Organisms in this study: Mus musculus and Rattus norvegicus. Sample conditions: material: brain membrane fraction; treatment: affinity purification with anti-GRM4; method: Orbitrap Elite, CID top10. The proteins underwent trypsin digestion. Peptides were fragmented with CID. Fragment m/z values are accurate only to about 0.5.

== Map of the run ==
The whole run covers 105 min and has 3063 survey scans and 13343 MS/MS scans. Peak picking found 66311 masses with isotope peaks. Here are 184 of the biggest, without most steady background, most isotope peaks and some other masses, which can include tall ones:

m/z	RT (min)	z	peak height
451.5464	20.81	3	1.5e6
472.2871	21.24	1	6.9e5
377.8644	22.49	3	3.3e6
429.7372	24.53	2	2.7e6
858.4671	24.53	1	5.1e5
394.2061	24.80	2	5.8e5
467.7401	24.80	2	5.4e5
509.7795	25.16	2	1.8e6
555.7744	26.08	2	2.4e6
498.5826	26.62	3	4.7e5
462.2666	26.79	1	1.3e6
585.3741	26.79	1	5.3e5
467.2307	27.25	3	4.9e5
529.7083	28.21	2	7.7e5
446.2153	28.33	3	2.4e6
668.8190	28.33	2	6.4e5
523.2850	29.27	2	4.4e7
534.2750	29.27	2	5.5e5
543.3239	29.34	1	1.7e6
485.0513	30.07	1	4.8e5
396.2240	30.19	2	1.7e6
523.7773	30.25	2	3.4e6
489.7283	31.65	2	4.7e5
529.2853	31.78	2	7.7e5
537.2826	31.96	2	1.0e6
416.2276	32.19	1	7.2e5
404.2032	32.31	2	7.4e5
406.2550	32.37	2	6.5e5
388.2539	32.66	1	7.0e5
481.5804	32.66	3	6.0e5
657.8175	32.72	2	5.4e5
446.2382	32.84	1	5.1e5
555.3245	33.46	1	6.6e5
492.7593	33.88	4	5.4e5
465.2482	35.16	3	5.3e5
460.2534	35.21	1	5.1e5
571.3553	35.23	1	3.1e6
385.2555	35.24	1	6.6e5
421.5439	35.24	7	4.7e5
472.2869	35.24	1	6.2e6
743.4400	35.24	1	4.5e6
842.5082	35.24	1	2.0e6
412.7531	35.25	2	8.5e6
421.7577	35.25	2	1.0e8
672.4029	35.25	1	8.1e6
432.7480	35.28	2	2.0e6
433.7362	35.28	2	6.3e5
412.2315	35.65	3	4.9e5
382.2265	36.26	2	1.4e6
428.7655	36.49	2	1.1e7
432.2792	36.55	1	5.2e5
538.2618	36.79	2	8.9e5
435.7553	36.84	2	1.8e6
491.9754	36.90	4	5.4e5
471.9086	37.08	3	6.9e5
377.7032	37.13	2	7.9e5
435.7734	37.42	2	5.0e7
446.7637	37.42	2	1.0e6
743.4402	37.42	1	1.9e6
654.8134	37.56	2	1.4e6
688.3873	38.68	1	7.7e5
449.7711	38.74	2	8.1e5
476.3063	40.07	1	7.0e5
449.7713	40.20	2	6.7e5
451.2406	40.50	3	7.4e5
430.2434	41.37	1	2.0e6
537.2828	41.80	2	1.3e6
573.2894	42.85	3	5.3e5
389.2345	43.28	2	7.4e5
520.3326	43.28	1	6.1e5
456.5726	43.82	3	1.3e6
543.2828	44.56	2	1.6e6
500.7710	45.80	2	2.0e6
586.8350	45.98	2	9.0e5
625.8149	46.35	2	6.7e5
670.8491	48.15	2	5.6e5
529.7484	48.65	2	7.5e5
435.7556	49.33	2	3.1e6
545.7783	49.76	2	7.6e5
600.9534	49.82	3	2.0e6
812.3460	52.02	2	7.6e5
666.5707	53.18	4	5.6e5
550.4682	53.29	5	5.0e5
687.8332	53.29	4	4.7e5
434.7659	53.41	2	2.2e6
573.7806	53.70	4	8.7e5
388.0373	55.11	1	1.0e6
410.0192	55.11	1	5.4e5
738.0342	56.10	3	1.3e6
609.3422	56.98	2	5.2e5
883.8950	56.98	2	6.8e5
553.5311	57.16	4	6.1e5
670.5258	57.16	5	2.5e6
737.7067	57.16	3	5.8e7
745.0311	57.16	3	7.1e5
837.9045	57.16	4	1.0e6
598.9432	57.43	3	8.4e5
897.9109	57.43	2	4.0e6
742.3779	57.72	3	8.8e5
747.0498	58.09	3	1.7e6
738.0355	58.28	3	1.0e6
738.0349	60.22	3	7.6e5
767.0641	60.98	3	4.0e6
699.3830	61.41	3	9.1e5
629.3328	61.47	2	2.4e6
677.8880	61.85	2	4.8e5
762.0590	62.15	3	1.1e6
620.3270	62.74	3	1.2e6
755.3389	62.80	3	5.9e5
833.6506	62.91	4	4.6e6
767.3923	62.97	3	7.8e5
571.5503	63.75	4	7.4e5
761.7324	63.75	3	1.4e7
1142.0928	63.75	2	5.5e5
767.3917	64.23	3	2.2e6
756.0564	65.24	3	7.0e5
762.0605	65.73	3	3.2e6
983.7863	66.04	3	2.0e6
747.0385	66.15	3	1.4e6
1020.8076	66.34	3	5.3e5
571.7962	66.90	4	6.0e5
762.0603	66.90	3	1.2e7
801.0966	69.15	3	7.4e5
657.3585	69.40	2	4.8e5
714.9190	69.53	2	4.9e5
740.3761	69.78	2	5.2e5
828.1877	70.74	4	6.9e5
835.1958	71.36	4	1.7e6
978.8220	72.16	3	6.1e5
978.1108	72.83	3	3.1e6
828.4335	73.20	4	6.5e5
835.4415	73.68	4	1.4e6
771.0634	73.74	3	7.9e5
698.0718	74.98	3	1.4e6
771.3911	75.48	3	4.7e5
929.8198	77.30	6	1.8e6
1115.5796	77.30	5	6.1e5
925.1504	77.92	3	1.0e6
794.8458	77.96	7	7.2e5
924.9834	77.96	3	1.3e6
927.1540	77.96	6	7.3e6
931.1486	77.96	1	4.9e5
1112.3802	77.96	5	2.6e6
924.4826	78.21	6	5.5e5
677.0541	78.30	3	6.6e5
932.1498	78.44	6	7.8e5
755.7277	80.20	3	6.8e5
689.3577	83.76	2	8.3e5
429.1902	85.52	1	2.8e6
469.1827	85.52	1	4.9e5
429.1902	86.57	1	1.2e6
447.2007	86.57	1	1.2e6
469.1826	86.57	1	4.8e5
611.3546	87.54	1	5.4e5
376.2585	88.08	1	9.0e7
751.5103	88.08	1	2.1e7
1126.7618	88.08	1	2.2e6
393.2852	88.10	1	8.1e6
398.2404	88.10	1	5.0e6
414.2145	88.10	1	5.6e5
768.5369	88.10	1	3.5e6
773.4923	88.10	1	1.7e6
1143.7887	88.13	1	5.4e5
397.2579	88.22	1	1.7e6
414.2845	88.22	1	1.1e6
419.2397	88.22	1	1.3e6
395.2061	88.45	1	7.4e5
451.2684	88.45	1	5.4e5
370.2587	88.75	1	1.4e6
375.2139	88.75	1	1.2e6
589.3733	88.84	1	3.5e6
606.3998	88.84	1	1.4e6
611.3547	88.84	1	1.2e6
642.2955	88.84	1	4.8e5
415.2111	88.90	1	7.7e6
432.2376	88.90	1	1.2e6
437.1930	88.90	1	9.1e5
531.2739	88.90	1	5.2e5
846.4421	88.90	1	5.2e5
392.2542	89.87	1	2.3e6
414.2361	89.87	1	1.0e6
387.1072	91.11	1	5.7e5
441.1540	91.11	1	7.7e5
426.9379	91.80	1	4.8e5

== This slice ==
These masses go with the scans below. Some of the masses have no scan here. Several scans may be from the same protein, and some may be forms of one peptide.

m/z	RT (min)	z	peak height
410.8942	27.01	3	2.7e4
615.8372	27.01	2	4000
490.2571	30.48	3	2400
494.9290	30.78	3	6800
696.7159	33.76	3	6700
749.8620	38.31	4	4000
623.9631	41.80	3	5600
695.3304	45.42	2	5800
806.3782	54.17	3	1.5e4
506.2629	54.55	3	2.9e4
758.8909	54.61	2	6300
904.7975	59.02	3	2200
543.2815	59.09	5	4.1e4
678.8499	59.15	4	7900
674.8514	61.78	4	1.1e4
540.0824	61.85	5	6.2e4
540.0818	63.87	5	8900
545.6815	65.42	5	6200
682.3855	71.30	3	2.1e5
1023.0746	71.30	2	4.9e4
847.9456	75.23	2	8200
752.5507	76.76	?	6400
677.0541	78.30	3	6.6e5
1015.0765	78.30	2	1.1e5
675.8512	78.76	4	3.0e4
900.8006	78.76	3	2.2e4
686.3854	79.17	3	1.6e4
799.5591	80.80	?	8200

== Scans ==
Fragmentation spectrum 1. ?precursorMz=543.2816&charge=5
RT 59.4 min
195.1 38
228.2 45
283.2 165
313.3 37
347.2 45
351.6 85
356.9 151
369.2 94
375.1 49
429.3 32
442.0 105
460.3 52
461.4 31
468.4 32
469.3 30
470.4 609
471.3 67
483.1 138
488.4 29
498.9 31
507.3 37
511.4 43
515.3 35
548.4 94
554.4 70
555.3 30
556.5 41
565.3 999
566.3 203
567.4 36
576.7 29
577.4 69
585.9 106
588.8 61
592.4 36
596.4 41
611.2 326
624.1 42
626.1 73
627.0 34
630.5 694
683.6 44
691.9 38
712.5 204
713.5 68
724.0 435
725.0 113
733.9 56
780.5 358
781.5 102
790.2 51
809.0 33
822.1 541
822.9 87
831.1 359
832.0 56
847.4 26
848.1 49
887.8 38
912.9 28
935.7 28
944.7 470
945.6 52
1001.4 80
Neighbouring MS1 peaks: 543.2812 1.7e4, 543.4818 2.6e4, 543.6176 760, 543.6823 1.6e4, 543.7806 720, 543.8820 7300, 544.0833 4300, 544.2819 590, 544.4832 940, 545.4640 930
Peptide: GHPHM[Oxidation]NSIRIDGDITLGGLFPVHGR
Confidence: 99%
Fragment annotation:
369.2,y3
468.4,y4
565.3,y5
283.2,y5++
712.5,y6
356.9,y6++
442.0,y8++
470.4,y9++
195.1,b2
429.3,b4
724.0,b13++
483.1,b13+++
780.5,b14++
831.1,b15++
611.2,b17+++
944.7,b18++
630.5,b18+++
566.3,y5 13C
713.5,y6 13C

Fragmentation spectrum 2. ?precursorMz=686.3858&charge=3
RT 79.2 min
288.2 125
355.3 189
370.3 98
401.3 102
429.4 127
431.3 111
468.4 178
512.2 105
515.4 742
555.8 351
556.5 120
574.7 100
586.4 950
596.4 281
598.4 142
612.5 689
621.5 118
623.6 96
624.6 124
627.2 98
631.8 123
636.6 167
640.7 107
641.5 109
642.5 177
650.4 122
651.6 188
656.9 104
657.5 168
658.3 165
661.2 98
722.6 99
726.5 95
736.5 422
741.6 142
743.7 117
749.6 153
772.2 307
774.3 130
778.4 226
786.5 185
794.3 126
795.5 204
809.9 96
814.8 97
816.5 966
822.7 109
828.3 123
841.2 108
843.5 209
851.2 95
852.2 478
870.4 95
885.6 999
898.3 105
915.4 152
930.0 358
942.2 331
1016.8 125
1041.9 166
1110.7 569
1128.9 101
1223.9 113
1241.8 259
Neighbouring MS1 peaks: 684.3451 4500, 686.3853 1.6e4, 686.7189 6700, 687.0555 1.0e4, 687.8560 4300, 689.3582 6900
Peptide: VVGVIGASGSS[Formyl]VSIMVANILR
Confidence: 35%
Alternative assignments: VVGVIGASGS[Formyl]SVSIMVANILR (confidence 30%); VVGVIGAS[Formyl]GSSVSIMVANILR (confidence 15%)
The peaks do not settle the modification site.
Fragment annotation (first sequence):
288.2,y2
401.3,y3
515.4,y4
586.4,y5
816.5,y7
1016.8,y9
795.5,y16++
852.2,y17++
930.0,y19++
355.3,b4
468.4,b5
596.4,b7
1241.8,b14
621.5,b14++
736.5,b16++
772.2,b17++
885.6,b19++
942.2,b20++
555.8,b13-H2O++
612.5,b14-H2O++

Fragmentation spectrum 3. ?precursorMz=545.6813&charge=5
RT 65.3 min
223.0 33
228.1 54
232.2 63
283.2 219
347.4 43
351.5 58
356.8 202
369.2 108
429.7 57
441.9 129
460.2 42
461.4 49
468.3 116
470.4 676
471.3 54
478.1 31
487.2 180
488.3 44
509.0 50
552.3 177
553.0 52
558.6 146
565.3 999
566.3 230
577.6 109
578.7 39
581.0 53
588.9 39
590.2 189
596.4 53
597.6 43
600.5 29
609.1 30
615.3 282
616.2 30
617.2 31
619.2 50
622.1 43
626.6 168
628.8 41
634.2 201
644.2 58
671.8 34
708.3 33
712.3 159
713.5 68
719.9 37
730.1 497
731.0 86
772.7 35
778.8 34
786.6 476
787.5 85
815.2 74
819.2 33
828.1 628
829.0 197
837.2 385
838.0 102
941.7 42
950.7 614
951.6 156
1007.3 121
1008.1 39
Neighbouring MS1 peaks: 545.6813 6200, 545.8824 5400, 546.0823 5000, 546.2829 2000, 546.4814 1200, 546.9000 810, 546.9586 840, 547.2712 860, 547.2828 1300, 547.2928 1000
Peptide: unidentified

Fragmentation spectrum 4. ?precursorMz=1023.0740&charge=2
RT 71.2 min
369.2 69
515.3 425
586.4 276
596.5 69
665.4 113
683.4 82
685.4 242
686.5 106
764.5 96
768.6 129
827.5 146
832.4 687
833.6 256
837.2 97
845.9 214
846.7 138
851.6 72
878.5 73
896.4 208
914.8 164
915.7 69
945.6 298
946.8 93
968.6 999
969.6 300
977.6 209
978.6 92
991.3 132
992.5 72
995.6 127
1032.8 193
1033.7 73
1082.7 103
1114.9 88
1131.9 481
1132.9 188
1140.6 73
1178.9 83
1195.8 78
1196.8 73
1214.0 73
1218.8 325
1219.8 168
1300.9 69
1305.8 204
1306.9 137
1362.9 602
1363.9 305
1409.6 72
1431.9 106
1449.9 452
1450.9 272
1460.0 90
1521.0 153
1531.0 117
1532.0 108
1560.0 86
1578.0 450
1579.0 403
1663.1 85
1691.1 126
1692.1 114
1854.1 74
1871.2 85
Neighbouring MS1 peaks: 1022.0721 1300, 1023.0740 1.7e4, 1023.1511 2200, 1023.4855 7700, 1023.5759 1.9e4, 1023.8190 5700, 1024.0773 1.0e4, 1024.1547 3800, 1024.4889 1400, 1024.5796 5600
Peptide: VVGVIGASGSSVSIM[Oxidation]VANILR
Confidence: 99%
Fragment annotation:
515.3,y4
586.4,y5
685.4,y6
832.4,y7
945.6,y8
1032.8,y9
1131.9,y10
1218.8,y11
1305.8,y12
1362.9,y13
1449.9,y14
1521.0,y15
1578.0,y16
1691.1,y17
845.9,y17++
596.5,b7
683.4,b8
827.5,b10
914.8,b11
1214.0,b14
1460.0,b16
1531.0,b17
1871.2,b20
1560.0,y16-H2O
837.2,y17-H2O++
665.4,b8-H2O
995.6,b12-H2O
1082.7,b13-H2O
1195.8,b14-H2O
1854.1,b20-NH3
1431.9,y14-H2O or a16
686.5,y6 13C
833.6,y7 13C
915.7,b11 13C
946.8,y8 13C
1033.7,y9 13C
1132.9,y10 13C
1196.8,b14-H2O 13C
1219.8,y11 13C
1306.9,y12 13C
1363.9,y13 13C
1450.9,y14 13C
1532.0,b17 13C
1579.0,y16 13C
1692.1,y17 13C

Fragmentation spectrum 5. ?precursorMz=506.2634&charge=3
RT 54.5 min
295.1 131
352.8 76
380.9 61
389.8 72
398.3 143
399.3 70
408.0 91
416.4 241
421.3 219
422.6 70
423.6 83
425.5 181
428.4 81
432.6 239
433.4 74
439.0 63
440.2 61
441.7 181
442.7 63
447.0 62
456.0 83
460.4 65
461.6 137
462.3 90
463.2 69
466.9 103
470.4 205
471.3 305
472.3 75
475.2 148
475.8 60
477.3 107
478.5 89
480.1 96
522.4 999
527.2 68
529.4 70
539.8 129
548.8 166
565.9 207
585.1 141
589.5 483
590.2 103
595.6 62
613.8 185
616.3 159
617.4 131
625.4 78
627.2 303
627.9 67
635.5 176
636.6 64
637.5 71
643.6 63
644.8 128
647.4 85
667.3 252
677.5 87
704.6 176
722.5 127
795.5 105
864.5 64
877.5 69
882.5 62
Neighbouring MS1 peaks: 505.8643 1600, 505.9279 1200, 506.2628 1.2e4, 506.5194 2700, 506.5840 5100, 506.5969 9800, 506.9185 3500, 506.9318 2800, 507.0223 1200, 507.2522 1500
Peptide: DTHALEQSLTFVR
Confidence: 99%
Fragment annotation:
421.3,y3
522.4,y4
635.5,y5
722.5,y6
667.3,b6
795.5,b7
398.3,b7++
882.5,b8
441.7,b8++
548.8,b10++
864.5,b8-H2O
636.6,y5 13C

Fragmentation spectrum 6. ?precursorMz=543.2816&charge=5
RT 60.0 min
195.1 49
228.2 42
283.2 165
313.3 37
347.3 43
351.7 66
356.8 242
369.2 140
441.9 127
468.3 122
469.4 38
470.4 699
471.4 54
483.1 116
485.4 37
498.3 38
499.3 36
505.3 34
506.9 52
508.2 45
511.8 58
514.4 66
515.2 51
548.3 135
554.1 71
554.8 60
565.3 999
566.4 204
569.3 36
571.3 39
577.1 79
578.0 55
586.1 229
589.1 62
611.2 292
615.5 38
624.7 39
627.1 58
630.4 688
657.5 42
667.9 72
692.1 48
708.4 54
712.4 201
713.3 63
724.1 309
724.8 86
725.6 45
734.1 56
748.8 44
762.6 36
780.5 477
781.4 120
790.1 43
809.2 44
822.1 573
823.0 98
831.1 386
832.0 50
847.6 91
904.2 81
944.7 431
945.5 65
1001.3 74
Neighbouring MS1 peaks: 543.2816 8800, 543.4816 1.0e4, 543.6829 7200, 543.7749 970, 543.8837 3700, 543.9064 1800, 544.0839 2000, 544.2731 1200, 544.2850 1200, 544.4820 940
The same precursor as scan 1. Recurring here: scan 1's y3, y4, y5, y5++, y6, y6++, y8++ and y9++.
Peptide: GHPHM[Oxidation]NSIRIDGDITLGGLFPVHGR
Confidence: 98%
Fragment annotation:
369.2,y3
468.3,y4
565.3,y5
283.2,y5++
712.4,y6
356.8,y6++
441.9,y8++
470.4,y9++
195.1,b2
724.1,b13++
483.1,b13+++
780.5,b14++
831.1,b15++
611.2,b17+++
944.7,b18++
630.4,b18+++
548.3,y5-NH3 or a5
469.4,y4 13C
566.4,y5 13C
713.3,y6 13C

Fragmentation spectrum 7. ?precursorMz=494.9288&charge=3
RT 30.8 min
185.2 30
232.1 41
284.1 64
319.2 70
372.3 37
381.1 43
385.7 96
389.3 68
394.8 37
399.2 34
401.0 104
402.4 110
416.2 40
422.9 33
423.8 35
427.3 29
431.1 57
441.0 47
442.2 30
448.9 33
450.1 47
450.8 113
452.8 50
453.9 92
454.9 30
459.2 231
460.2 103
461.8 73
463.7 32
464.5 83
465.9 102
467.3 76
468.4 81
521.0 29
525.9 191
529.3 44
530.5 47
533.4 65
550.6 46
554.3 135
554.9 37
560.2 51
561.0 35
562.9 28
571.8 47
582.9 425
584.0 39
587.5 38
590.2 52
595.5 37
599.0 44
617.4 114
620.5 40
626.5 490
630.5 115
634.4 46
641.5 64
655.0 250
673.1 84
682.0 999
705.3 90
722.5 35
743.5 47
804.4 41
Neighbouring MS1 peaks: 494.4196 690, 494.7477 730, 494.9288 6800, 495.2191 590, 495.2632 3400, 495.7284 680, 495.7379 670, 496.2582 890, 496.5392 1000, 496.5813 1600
Peptide: C[Propionamide]GSGGPPIITKPER
Confidence: 75%
Fragment annotation:
401.0,y3
529.3,y4
630.5,y5
743.5,y6
525.9,y9++
554.3,y10++
582.9,y11++
626.5,y12++
232.1,b2
319.2,b3
468.4,y8-H2O++
617.4,y12-H2O++
655.0,b13++ or y13++

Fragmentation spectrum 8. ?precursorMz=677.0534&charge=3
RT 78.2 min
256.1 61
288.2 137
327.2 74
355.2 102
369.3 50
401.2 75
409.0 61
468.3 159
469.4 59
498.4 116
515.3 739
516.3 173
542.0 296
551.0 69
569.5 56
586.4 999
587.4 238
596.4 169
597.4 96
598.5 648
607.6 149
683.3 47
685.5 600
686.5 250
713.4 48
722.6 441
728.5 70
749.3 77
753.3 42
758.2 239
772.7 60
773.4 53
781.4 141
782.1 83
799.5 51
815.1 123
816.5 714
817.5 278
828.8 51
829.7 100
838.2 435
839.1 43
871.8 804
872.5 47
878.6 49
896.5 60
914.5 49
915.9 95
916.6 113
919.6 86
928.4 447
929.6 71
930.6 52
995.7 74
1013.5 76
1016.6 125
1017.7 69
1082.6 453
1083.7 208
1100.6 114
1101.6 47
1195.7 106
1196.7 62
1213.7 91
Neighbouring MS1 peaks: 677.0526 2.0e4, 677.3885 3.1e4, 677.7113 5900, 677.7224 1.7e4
Compared with scan 4, this peptide measures about 16.00 Da lighter. The peaks in common include that scan's b7, b8, b11, b14, y4, y5 and y6. Shifted by that mass, divided by the ion's charge: scan 4's y7 to 816.5, y9 to 1016.6, y17++ to 838.2.
Peptide: VVGVIGASGSSVSIMVANILR
Confidence: 99%
Fragment annotation:
288.2,y2
401.2,y3
515.3,y4
586.4,y5
685.5,y6
816.5,y7
409.0,y7++
1016.6,y9
781.4,y16++
838.2,y17++
915.9,y19++
256.1,b3
355.2,b4
468.3,b5
596.4,b7
683.3,b8
914.5,b11
1013.5,b12
1100.6,b13
551.0,b13++
1213.7,b14
607.6,b14++
722.6,b16++
758.2,b17++
815.1,b18++
871.8,b19++
928.4,b20++
878.6,y18-H2O++
896.5,b11-H2O
1082.6,b13-H2O
542.0,b13-H2O++
1195.7,b14-H2O
598.5,b14-H2O++
713.4,b16-H2O++
327.2,a4
498.4,y4-NH3 or b12-H2O++
469.4,b5 13C
516.3,y4 13C
587.4,y5 13C
686.5,y6 13C
817.5,y7 13C
1017.7,y9 13C
1083.7,b13-H2O 13C
1101.6,b13 13C
1196.7,b14-H2O 13C

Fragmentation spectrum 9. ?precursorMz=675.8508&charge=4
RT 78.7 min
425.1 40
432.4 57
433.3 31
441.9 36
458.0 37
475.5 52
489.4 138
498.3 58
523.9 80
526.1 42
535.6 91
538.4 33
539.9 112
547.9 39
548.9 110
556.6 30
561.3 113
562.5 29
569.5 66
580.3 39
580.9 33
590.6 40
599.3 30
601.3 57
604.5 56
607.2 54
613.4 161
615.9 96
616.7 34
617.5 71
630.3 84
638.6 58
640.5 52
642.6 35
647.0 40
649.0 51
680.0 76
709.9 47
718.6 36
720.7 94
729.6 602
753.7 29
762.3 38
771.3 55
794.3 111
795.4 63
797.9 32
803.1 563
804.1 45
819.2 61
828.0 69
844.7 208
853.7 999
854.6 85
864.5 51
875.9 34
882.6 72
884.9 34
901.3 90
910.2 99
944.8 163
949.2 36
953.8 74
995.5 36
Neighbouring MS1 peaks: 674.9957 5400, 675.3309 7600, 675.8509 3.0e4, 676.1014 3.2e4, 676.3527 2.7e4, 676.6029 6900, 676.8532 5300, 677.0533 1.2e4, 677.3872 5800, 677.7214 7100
Peptide: DTHALEQSLTFVQALIEKDGTEVR
Confidence: 99%
Fragment annotation:
561.3,y5
615.9,y11++
729.6,y13++
803.1,y14++
535.6,y14+++
853.7,y15++
910.2,y16++
425.1,b4
538.4,b5
995.5,b9
548.9,b10++
844.7,y15-H2O++
562.5,y5 13C

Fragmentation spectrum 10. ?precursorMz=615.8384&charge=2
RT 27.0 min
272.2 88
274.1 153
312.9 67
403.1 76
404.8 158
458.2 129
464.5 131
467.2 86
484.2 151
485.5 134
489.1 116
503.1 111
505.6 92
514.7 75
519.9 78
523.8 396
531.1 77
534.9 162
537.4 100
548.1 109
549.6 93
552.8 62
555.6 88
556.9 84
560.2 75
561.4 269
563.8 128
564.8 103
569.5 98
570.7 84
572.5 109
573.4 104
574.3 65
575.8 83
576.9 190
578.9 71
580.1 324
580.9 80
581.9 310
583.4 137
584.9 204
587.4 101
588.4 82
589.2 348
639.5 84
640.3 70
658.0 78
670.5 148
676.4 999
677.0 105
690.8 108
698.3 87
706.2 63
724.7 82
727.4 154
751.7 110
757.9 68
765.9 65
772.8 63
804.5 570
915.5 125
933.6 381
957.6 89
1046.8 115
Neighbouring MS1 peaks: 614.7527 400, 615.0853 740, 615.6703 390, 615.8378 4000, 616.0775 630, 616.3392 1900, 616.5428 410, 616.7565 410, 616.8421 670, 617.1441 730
Peptide: ALIEKDGTEVR
Confidence: 99%
Fragment annotation:
274.1,y2
561.4,y5
676.4,y6
804.5,y7
933.6,y8
523.8,y9++
670.5,b6
727.4,b7
957.6,b9
915.5,y8-H2O
537.4,b5-H2O

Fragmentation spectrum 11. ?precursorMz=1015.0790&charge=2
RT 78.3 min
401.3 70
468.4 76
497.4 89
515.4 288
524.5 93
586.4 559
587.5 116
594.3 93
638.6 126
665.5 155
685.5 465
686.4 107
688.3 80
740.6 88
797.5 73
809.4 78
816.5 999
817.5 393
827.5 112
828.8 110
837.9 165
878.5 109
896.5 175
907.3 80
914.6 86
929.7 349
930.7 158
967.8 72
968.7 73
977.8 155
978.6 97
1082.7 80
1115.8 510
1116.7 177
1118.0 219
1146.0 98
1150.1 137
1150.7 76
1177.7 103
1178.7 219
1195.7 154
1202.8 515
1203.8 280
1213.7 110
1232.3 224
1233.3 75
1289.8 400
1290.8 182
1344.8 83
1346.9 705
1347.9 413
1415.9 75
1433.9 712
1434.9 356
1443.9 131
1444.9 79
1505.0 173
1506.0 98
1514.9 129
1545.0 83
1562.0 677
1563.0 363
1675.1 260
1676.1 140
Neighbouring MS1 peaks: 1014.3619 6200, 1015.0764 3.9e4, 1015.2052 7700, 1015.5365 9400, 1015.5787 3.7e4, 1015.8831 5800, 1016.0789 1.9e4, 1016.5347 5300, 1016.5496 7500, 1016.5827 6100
The same neutral mass as scan 8, in a different charge state and at about the same time. The peaks in common include scan 8's b5, b11, b14, y3, y4, y5, y6 and y7.
Peptide: VVGVIGASGSSVSIMVANILR
Confidence: 99%
Fragment annotation:
401.3,y3
515.4,y4
586.4,y5
685.5,y6
816.5,y7
929.7,y8
1115.8,y10
1202.8,y11
1289.8,y12
1346.9,y13
1433.9,y14
1505.0,y15
1562.0,y16
1675.1,y17
468.4,b5
740.6,b9
827.5,b10
914.6,b11
1213.7,b14
1344.8,b15
1443.9,b16
1514.9,b17
1545.0,y16-NH3
878.5,y18-H2O++
665.5,b8-H2O
809.4,b10-H2O
896.5,b11-H2O
1082.7,b13-H2O
1195.7,b14-H2O
497.4,y4-H2O or a6
587.5,y5 13C
686.4,y6 13C
817.5,y7 13C
930.7,y8 13C
1116.7,y10 13C
1203.8,y11 13C
1290.8,y12 13C
1347.9,y13 13C
1434.9,y14 13C
1444.9,b16 13C
1506.0,y15 13C
1563.0,y16 13C
1676.1,y17 13C

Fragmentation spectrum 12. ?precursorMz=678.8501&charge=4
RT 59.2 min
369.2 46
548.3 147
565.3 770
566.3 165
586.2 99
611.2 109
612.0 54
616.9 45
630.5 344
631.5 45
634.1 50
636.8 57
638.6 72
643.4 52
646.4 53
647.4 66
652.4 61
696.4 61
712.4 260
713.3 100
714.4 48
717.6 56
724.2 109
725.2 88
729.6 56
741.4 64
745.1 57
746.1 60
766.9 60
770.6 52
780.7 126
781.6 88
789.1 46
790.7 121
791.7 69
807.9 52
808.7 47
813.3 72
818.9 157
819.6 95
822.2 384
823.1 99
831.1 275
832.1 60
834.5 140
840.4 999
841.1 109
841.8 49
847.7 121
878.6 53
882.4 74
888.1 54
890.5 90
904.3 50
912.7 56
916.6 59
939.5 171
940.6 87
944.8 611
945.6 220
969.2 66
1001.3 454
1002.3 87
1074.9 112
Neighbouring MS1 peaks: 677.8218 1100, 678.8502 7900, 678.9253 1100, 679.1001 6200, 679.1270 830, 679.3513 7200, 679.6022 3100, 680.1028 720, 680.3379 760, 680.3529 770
Same neutral mass as scan 1, at another charge and at about the same time. Shared peaks include scan 1's b13++, b14++, b15++, b17+++, b18++, y3, y5 and y6.
Peptide: GHPHM[Oxidation]NSIRIDGDITLGGLFPVHGR
Confidence: 98%
Fragment annotation:
369.2,y3
565.3,y5
712.4,y6
882.4,y8
939.5,y9
634.1,y12++
840.4,y23+++
890.5,b8
724.2,b13++
780.7,b14++
831.1,b15++
611.2,b17+++
944.8,b18++
1001.3,b19++
1074.9,b20++
548.3,y5-NH3 or a5
566.3,y5 13C
713.3,y6 13C
940.6,y9 13C

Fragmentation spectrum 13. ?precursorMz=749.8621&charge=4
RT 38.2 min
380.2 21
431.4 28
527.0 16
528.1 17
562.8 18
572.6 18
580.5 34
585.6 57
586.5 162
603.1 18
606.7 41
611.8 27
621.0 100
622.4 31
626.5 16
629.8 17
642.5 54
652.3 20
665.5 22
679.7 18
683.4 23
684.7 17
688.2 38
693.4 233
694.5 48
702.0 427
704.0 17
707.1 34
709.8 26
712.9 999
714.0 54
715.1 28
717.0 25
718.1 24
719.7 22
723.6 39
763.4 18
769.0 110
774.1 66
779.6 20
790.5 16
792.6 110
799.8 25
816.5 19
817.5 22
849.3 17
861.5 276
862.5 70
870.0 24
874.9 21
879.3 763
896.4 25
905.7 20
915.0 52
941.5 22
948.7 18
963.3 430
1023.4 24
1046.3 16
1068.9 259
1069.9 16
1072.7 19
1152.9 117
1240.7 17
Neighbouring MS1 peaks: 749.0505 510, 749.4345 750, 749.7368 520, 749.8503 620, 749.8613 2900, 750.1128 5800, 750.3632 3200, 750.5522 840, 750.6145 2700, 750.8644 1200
Peptide: GHAPSTAAPAPNPAPLSSSMQPDEERQPR
Confidence: 90%
Fragment annotation:
774.1,y13++
879.3,y15++
586.5,y15+++
963.3,y17++
1068.9,y19++
712.9,y19+++
1152.9,y21++
769.0,y21+++
792.6,y22+++
622.4,b7
693.4,b8
861.5,b10
431.4,b10++
1240.7,b14
621.0,b14++
694.5,b8 13C
862.5,b10 13C

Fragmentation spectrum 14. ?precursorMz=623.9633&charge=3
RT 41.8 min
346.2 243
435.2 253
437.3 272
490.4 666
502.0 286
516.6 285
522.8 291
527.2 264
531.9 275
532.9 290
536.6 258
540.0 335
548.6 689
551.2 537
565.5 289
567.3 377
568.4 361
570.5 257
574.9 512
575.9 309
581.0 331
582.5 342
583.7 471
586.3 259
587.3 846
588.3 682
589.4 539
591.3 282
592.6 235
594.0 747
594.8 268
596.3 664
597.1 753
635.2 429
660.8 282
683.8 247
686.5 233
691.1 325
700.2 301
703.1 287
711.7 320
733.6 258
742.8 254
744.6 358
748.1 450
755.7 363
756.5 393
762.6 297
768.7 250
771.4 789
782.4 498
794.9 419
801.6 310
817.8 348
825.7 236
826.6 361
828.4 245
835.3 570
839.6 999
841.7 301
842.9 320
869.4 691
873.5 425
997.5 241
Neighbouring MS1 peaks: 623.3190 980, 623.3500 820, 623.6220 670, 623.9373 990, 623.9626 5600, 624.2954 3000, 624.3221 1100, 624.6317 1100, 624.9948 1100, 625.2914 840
Peptide: unidentified

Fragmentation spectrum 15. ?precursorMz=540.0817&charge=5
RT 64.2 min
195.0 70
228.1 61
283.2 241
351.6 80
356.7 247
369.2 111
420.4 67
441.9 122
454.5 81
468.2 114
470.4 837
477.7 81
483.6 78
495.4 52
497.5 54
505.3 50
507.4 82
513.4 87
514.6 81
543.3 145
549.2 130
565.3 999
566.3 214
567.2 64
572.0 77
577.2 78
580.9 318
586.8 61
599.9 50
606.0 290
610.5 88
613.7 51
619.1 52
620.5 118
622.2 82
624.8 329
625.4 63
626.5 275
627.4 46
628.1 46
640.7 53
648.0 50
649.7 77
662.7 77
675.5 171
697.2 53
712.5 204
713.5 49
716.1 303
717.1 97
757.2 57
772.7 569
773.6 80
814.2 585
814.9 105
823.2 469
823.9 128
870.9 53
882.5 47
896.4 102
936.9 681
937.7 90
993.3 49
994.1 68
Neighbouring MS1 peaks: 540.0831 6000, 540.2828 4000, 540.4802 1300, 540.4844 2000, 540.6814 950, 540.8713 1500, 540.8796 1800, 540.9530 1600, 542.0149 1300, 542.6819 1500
Compared with scan 12, this peptide measures about 16.00 Da lighter. The peaks in common include that scan's y3, y5, y6 and y8. Moved by the same mass, divided by the ion's charge: scan 12's b13++ to 716.1, b14++ to 772.7, b15++ to 823.2, b17+++ to 606.0, b18++ to 936.9.
Peptide: GHPHMNSIRIDGDITLGGLFPVHGR
Confidence: 99%
Fragment annotation:
369.2,y3
468.2,y4
565.3,y5
283.2,y5++
712.5,y6
356.7,y6++
882.5,y8
441.9,y8++
470.4,y9++
195.0,b2
716.1,b13++
477.7,b13+++
772.7,b14++
823.2,b15++
549.2,b15+++
606.0,b17+++
936.9,b18++
624.8,b18+++
993.3,b19++
566.3,y5 13C
713.5,y6 13C

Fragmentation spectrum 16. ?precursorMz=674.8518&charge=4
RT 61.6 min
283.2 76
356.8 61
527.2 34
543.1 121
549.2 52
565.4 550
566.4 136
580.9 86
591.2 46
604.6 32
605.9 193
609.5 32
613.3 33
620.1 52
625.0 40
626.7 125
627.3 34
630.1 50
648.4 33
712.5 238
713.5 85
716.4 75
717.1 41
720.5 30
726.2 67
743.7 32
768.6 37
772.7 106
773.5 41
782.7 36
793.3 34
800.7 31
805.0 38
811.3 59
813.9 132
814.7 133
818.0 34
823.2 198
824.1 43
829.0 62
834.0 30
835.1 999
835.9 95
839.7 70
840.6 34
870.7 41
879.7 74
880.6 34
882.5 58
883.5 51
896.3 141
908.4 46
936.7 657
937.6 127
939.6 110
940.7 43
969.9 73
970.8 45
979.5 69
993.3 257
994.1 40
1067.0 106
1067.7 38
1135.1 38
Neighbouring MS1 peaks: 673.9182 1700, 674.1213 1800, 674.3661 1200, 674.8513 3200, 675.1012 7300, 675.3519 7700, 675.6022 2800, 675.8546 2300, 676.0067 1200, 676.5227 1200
Same neutral mass as scan 15, in a different charge state, but 3 min earlier. Shared peaks include that scan's b14++, b15++, b17+++, b18++, b19++, y5, y6 and y8.
Peptide: GHPHMNSIRIDGDITLGGLFPVHGR
Confidence: 99%
Fragment annotation:
565.4,y5
712.5,y6
882.5,y8
939.6,y9
835.1,y23+++
772.7,b14++
823.2,b15++
879.7,b16++
605.9,b17+++
936.7,b18++
993.3,b19++
1067.0,b20++
813.9,b15-H2O++
566.4,y5 13C
713.5,y6 13C
940.7,y9 13C

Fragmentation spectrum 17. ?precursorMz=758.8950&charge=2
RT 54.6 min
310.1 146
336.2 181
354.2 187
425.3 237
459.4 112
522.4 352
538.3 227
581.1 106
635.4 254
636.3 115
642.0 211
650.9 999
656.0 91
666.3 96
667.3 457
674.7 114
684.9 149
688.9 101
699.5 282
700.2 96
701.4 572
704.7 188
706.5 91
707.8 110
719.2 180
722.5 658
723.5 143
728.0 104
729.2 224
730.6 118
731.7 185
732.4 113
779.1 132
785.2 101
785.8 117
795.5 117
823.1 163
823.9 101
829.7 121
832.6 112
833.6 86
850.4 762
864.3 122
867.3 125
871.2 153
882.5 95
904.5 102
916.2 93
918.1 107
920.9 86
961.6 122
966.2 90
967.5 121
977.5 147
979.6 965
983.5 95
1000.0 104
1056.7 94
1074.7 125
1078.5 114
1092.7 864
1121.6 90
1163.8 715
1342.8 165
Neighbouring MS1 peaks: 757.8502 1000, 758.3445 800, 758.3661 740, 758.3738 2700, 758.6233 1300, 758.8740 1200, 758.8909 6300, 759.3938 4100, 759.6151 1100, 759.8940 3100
The same neutral mass as scan 5, at another charge and at about the same time. Recurring here: that scan's b6, b7, b8, y4, y5 and y6.
Peptide: DTHALEQSLTFVR
Confidence: 90%
Fragment annotation:
522.4,y4
635.4,y5
722.5,y6
850.4,y7
979.6,y8
1092.7,y9
1163.8,y10
650.9,y11++
701.4,y12++
354.2,b3
425.3,b4
538.3,b5
667.3,b6
795.5,b7
882.5,b8
1342.8,b12
961.6,y8-H2O
336.2,b3-H2O
977.5,b9-H2O
967.5,a9
636.3,y5 13C
723.5,y6 13C

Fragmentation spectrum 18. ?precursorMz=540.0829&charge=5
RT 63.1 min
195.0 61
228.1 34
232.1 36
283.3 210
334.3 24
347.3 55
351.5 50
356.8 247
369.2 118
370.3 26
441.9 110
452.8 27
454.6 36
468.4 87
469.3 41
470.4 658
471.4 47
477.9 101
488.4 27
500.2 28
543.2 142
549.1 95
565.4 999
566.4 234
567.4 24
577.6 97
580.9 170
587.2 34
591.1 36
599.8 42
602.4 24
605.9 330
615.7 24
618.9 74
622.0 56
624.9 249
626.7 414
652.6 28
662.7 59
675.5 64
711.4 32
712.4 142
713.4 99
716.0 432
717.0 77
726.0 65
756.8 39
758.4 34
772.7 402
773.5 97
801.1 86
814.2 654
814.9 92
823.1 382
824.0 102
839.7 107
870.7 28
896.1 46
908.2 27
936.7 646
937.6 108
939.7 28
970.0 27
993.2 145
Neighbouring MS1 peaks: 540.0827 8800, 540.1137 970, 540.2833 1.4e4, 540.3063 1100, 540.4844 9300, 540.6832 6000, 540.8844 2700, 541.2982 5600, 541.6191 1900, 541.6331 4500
Same neutral mass as scan 16, at another charge, but 2 min later. Shared peaks include scan 16's b14++, b15++, b17+++, b18++, b19++, y5, y6 and y9.
Peptide: GHPHMNSIRIDGDITLGGLFPVHGR
Confidence: 99%
Fragment annotation:
232.1,y2
369.2,y3
468.4,y4
565.4,y5
283.3,y5++
712.4,y6
356.8,y6++
441.9,y8++
939.7,y9
470.4,y9++
577.6,y11++
195.0,b2
716.0,b13++
477.9,b13+++
772.7,b14++
823.1,b15++
549.1,b15+++
908.2,b17++
605.9,b17+++
936.7,b18++
993.2,b19++
814.2,b15-H2O++
624.9,b18+++ or y12-H2O++
370.3,y3 13C
566.4,y5 13C

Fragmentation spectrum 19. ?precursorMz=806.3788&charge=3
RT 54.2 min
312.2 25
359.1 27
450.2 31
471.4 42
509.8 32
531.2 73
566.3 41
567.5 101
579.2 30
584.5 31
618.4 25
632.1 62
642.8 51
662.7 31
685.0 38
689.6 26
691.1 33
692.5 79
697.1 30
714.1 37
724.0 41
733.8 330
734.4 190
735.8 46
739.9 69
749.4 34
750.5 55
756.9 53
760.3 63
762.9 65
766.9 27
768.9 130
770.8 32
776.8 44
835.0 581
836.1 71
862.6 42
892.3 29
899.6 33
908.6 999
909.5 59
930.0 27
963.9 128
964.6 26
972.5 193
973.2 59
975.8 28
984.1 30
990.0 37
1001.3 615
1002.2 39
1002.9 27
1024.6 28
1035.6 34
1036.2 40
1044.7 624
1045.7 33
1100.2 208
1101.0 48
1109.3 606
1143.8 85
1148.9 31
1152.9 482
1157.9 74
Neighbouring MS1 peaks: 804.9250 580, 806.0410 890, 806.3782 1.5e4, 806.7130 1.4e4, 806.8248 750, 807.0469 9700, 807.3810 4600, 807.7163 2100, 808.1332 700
Peptide: ISESGQFSDGFEDRGLLESSTR
Confidence: 99%
Fragment annotation:
450.2,y4
579.2,y5
692.5,y6
567.5,y10++
733.8,y13++
835.0,y15++
908.6,y16++
972.5,y17++
1001.3,y18++
1044.7,y19++
1109.3,y20++
1152.9,y21++
768.9,y21+++
749.4,b7
1100.2,y20-H2O++
312.2,b3-H2O
963.9,y17-NH3++ or y17-H2O++
1143.8,y21-H2O++ or y21-NH3++

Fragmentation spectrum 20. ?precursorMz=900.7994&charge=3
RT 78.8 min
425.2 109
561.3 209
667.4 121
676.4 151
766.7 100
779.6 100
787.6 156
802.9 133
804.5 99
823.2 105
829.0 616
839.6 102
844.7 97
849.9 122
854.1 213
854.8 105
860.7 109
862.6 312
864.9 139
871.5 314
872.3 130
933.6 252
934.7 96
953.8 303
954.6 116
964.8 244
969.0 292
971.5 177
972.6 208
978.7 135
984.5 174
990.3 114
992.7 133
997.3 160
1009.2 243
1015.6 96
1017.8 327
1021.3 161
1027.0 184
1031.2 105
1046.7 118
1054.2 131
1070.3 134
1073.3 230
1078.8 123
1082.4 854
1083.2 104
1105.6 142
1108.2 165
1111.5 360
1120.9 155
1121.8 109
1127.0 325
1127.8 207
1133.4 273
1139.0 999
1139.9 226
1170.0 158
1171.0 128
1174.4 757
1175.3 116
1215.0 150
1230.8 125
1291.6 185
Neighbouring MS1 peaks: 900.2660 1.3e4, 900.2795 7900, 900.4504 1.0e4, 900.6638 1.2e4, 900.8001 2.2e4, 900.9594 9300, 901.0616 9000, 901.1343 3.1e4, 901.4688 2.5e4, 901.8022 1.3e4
The same neutral mass as scan 9, at another charge and at about the same time. The peaks in common include that scan's b4, y5 and y14++.
Peptide: DTHALEQSLTFVQALIEKDGTEVR
Confidence: 99%
Fragment annotation:
561.3,y5
676.4,y6
804.5,y7
933.6,y8
1046.7,y9
1230.8,y11
802.9,y14++
953.8,y17++
1017.8,y18++
1082.4,y19++
1139.0,y20++
1174.4,y21++
829.0,y22+++
862.6,y23+++
425.2,b4
667.4,b6
934.7,y8 13C

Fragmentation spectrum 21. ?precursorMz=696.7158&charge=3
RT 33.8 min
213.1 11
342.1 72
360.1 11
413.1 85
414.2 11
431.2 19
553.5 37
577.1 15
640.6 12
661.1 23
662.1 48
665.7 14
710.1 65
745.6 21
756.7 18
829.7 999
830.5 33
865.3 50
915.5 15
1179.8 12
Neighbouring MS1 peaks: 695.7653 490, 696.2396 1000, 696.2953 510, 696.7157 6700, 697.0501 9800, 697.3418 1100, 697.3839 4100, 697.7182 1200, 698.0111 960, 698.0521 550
Peptide: [Acetyl]-SETAPAAPAAPAPAEKTPIKK
Confidence: 90%
Fragment annotation:
1179.8,y11
710.1,y14++
745.6,y15++
829.7,y17++
553.5,y17+++
865.3,y18++
360.1,b3
431.2,b4
342.1,b3-H2O
413.1,b4-H2O
414.2,b4-H2O 13C

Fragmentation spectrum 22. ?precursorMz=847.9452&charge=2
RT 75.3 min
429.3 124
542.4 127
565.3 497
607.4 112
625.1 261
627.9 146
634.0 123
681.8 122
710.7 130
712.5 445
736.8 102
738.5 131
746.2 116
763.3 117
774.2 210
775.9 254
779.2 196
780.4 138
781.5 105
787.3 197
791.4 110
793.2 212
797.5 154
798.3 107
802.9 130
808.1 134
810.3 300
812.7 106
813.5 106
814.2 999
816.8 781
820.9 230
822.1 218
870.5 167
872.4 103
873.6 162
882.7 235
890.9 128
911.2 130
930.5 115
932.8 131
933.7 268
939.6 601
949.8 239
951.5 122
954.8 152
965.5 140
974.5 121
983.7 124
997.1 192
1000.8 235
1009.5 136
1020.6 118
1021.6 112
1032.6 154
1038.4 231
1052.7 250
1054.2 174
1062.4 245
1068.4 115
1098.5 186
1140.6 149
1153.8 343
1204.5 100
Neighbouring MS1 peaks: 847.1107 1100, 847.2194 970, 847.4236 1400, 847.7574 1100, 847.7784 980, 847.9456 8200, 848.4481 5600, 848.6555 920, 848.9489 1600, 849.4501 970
Against scan 15, this peptide measures about 1001.50 Da lighter. The peaks in common include that scan's y5, y6 and y8.
Peptide: [Formyl]-IDGDITLGGLFPVHGR
Confidence: 60%
Fragment annotation:
565.3,y5
712.5,y6
882.7,y8
939.6,y9
1052.7,y10
1153.8,y11
634.0,y12++
429.3,b4
542.4,b5
813.5,b8
870.5,b9
983.7,b10
738.5,b7-H2O

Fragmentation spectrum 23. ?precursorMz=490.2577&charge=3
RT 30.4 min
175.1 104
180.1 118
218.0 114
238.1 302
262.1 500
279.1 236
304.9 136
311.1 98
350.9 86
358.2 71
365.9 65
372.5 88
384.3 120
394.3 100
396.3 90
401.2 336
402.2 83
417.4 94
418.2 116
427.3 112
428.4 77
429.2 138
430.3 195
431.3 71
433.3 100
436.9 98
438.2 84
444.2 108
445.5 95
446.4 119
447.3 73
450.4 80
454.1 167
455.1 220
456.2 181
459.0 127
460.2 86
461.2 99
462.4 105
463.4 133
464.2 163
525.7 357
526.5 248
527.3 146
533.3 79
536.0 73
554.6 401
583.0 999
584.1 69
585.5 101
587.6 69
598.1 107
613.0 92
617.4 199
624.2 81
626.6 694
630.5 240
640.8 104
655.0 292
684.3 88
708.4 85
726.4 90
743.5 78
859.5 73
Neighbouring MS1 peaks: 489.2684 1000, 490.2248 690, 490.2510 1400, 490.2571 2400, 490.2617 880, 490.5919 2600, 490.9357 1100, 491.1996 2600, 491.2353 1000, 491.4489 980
Peptide: C[Carbamidomethyl]GSGGPPIITKPER
Confidence: 99%
Fragment annotation:
175.1,y1
401.2,y3
630.5,y5
743.5,y6
525.7,y9++
554.6,y10++
583.0,y11++
626.6,y12++
655.0,y13++
218.0,b2
304.9,b3
726.4,b8 or y6-NH3
402.2,y3 13C

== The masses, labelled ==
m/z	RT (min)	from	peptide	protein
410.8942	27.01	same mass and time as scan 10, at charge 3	ALIEKDGTEVR	Grm4
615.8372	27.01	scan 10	ALIEKDGTEVR	Grm4
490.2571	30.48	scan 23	C[Carbamidomethyl]GSGGPPIITKPER	Grm4
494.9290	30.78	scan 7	C[Propionamide]GSGGPPIITKPER (uncertain)	Grm4, if the peptide is right
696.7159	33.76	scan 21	[Acetyl]-SETAPAAPAAPAPAEKTPIKK	H1-4
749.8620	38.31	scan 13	GHAPSTAAPAPNPAPLSSSMQPDEERQPR	Tmem163
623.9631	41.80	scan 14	not assigned	-
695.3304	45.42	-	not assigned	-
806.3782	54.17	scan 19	ISESGQFSDGFEDRGLLESSTR	Tmem163
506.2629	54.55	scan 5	DTHALEQSLTFVR	a variant or close relative of Grm4
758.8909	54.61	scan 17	DTHALEQSLTFVR	a variant or close relative of Grm4
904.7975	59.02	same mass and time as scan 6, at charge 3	GHPHM[Oxidation]NSIRIDGDITLGGLFPVHGR	Grm4
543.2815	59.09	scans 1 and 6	GHPHM[Oxidation]NSIRIDGDITLGGLFPVHGR	Grm4
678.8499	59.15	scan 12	GHPHM[Oxidation]NSIRIDGDITLGGLFPVHGR	Grm4
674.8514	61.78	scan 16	GHPHMNSIRIDGDITLGGLFPVHGR	Grm4
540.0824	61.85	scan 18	GHPHMNSIRIDGDITLGGLFPVHGR	Grm4
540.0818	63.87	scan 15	GHPHMNSIRIDGDITLGGLFPVHGR	Grm4
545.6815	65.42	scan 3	not assigned	-
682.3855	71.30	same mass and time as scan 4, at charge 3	VVGVIGASGSSVSIM[Oxidation]VANILR	Grm4 (or a close relative)
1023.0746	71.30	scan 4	VVGVIGASGSSVSIM[Oxidation]VANILR	Grm4 (or a close relative)
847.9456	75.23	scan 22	[Formyl]-IDGDITLGGLFPVHGR (uncertain)	Grm4, if the peptide is right
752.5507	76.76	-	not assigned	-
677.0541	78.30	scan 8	VVGVIGASGSSVSIMVANILR	Grm4 (or a close relative)
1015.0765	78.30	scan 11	VVGVIGASGSSVSIMVANILR	Grm4 (or a close relative)
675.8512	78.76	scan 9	DTHALEQSLTFVQALIEKDGTEVR	Grm4
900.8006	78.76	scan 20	DTHALEQSLTFVQALIEKDGTEVR	Grm4
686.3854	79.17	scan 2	VVGVIGASGSS[Formyl]VSIMVANILR (site uncertain)	Grm4 (or a close relative)
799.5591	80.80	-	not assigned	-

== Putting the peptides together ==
- Scans 1, 2, 4, 5, 6, 8, 9, 10, 11, 12, 15, 16, 17, 18, 20 and 23: 6 peptides of Metabotropic glutamate receptor 4 (Grm4, P31423, Rattus norvegicus) or of its close relatives. Scans 7 and 22 may belong here too.
- Scans 13 and 19: 2 peptides of Transmembrane protein 163 (Tmem163, A9CMA6, Rattus norvegicus). These scans cover residues 24-74 of its 288 residues.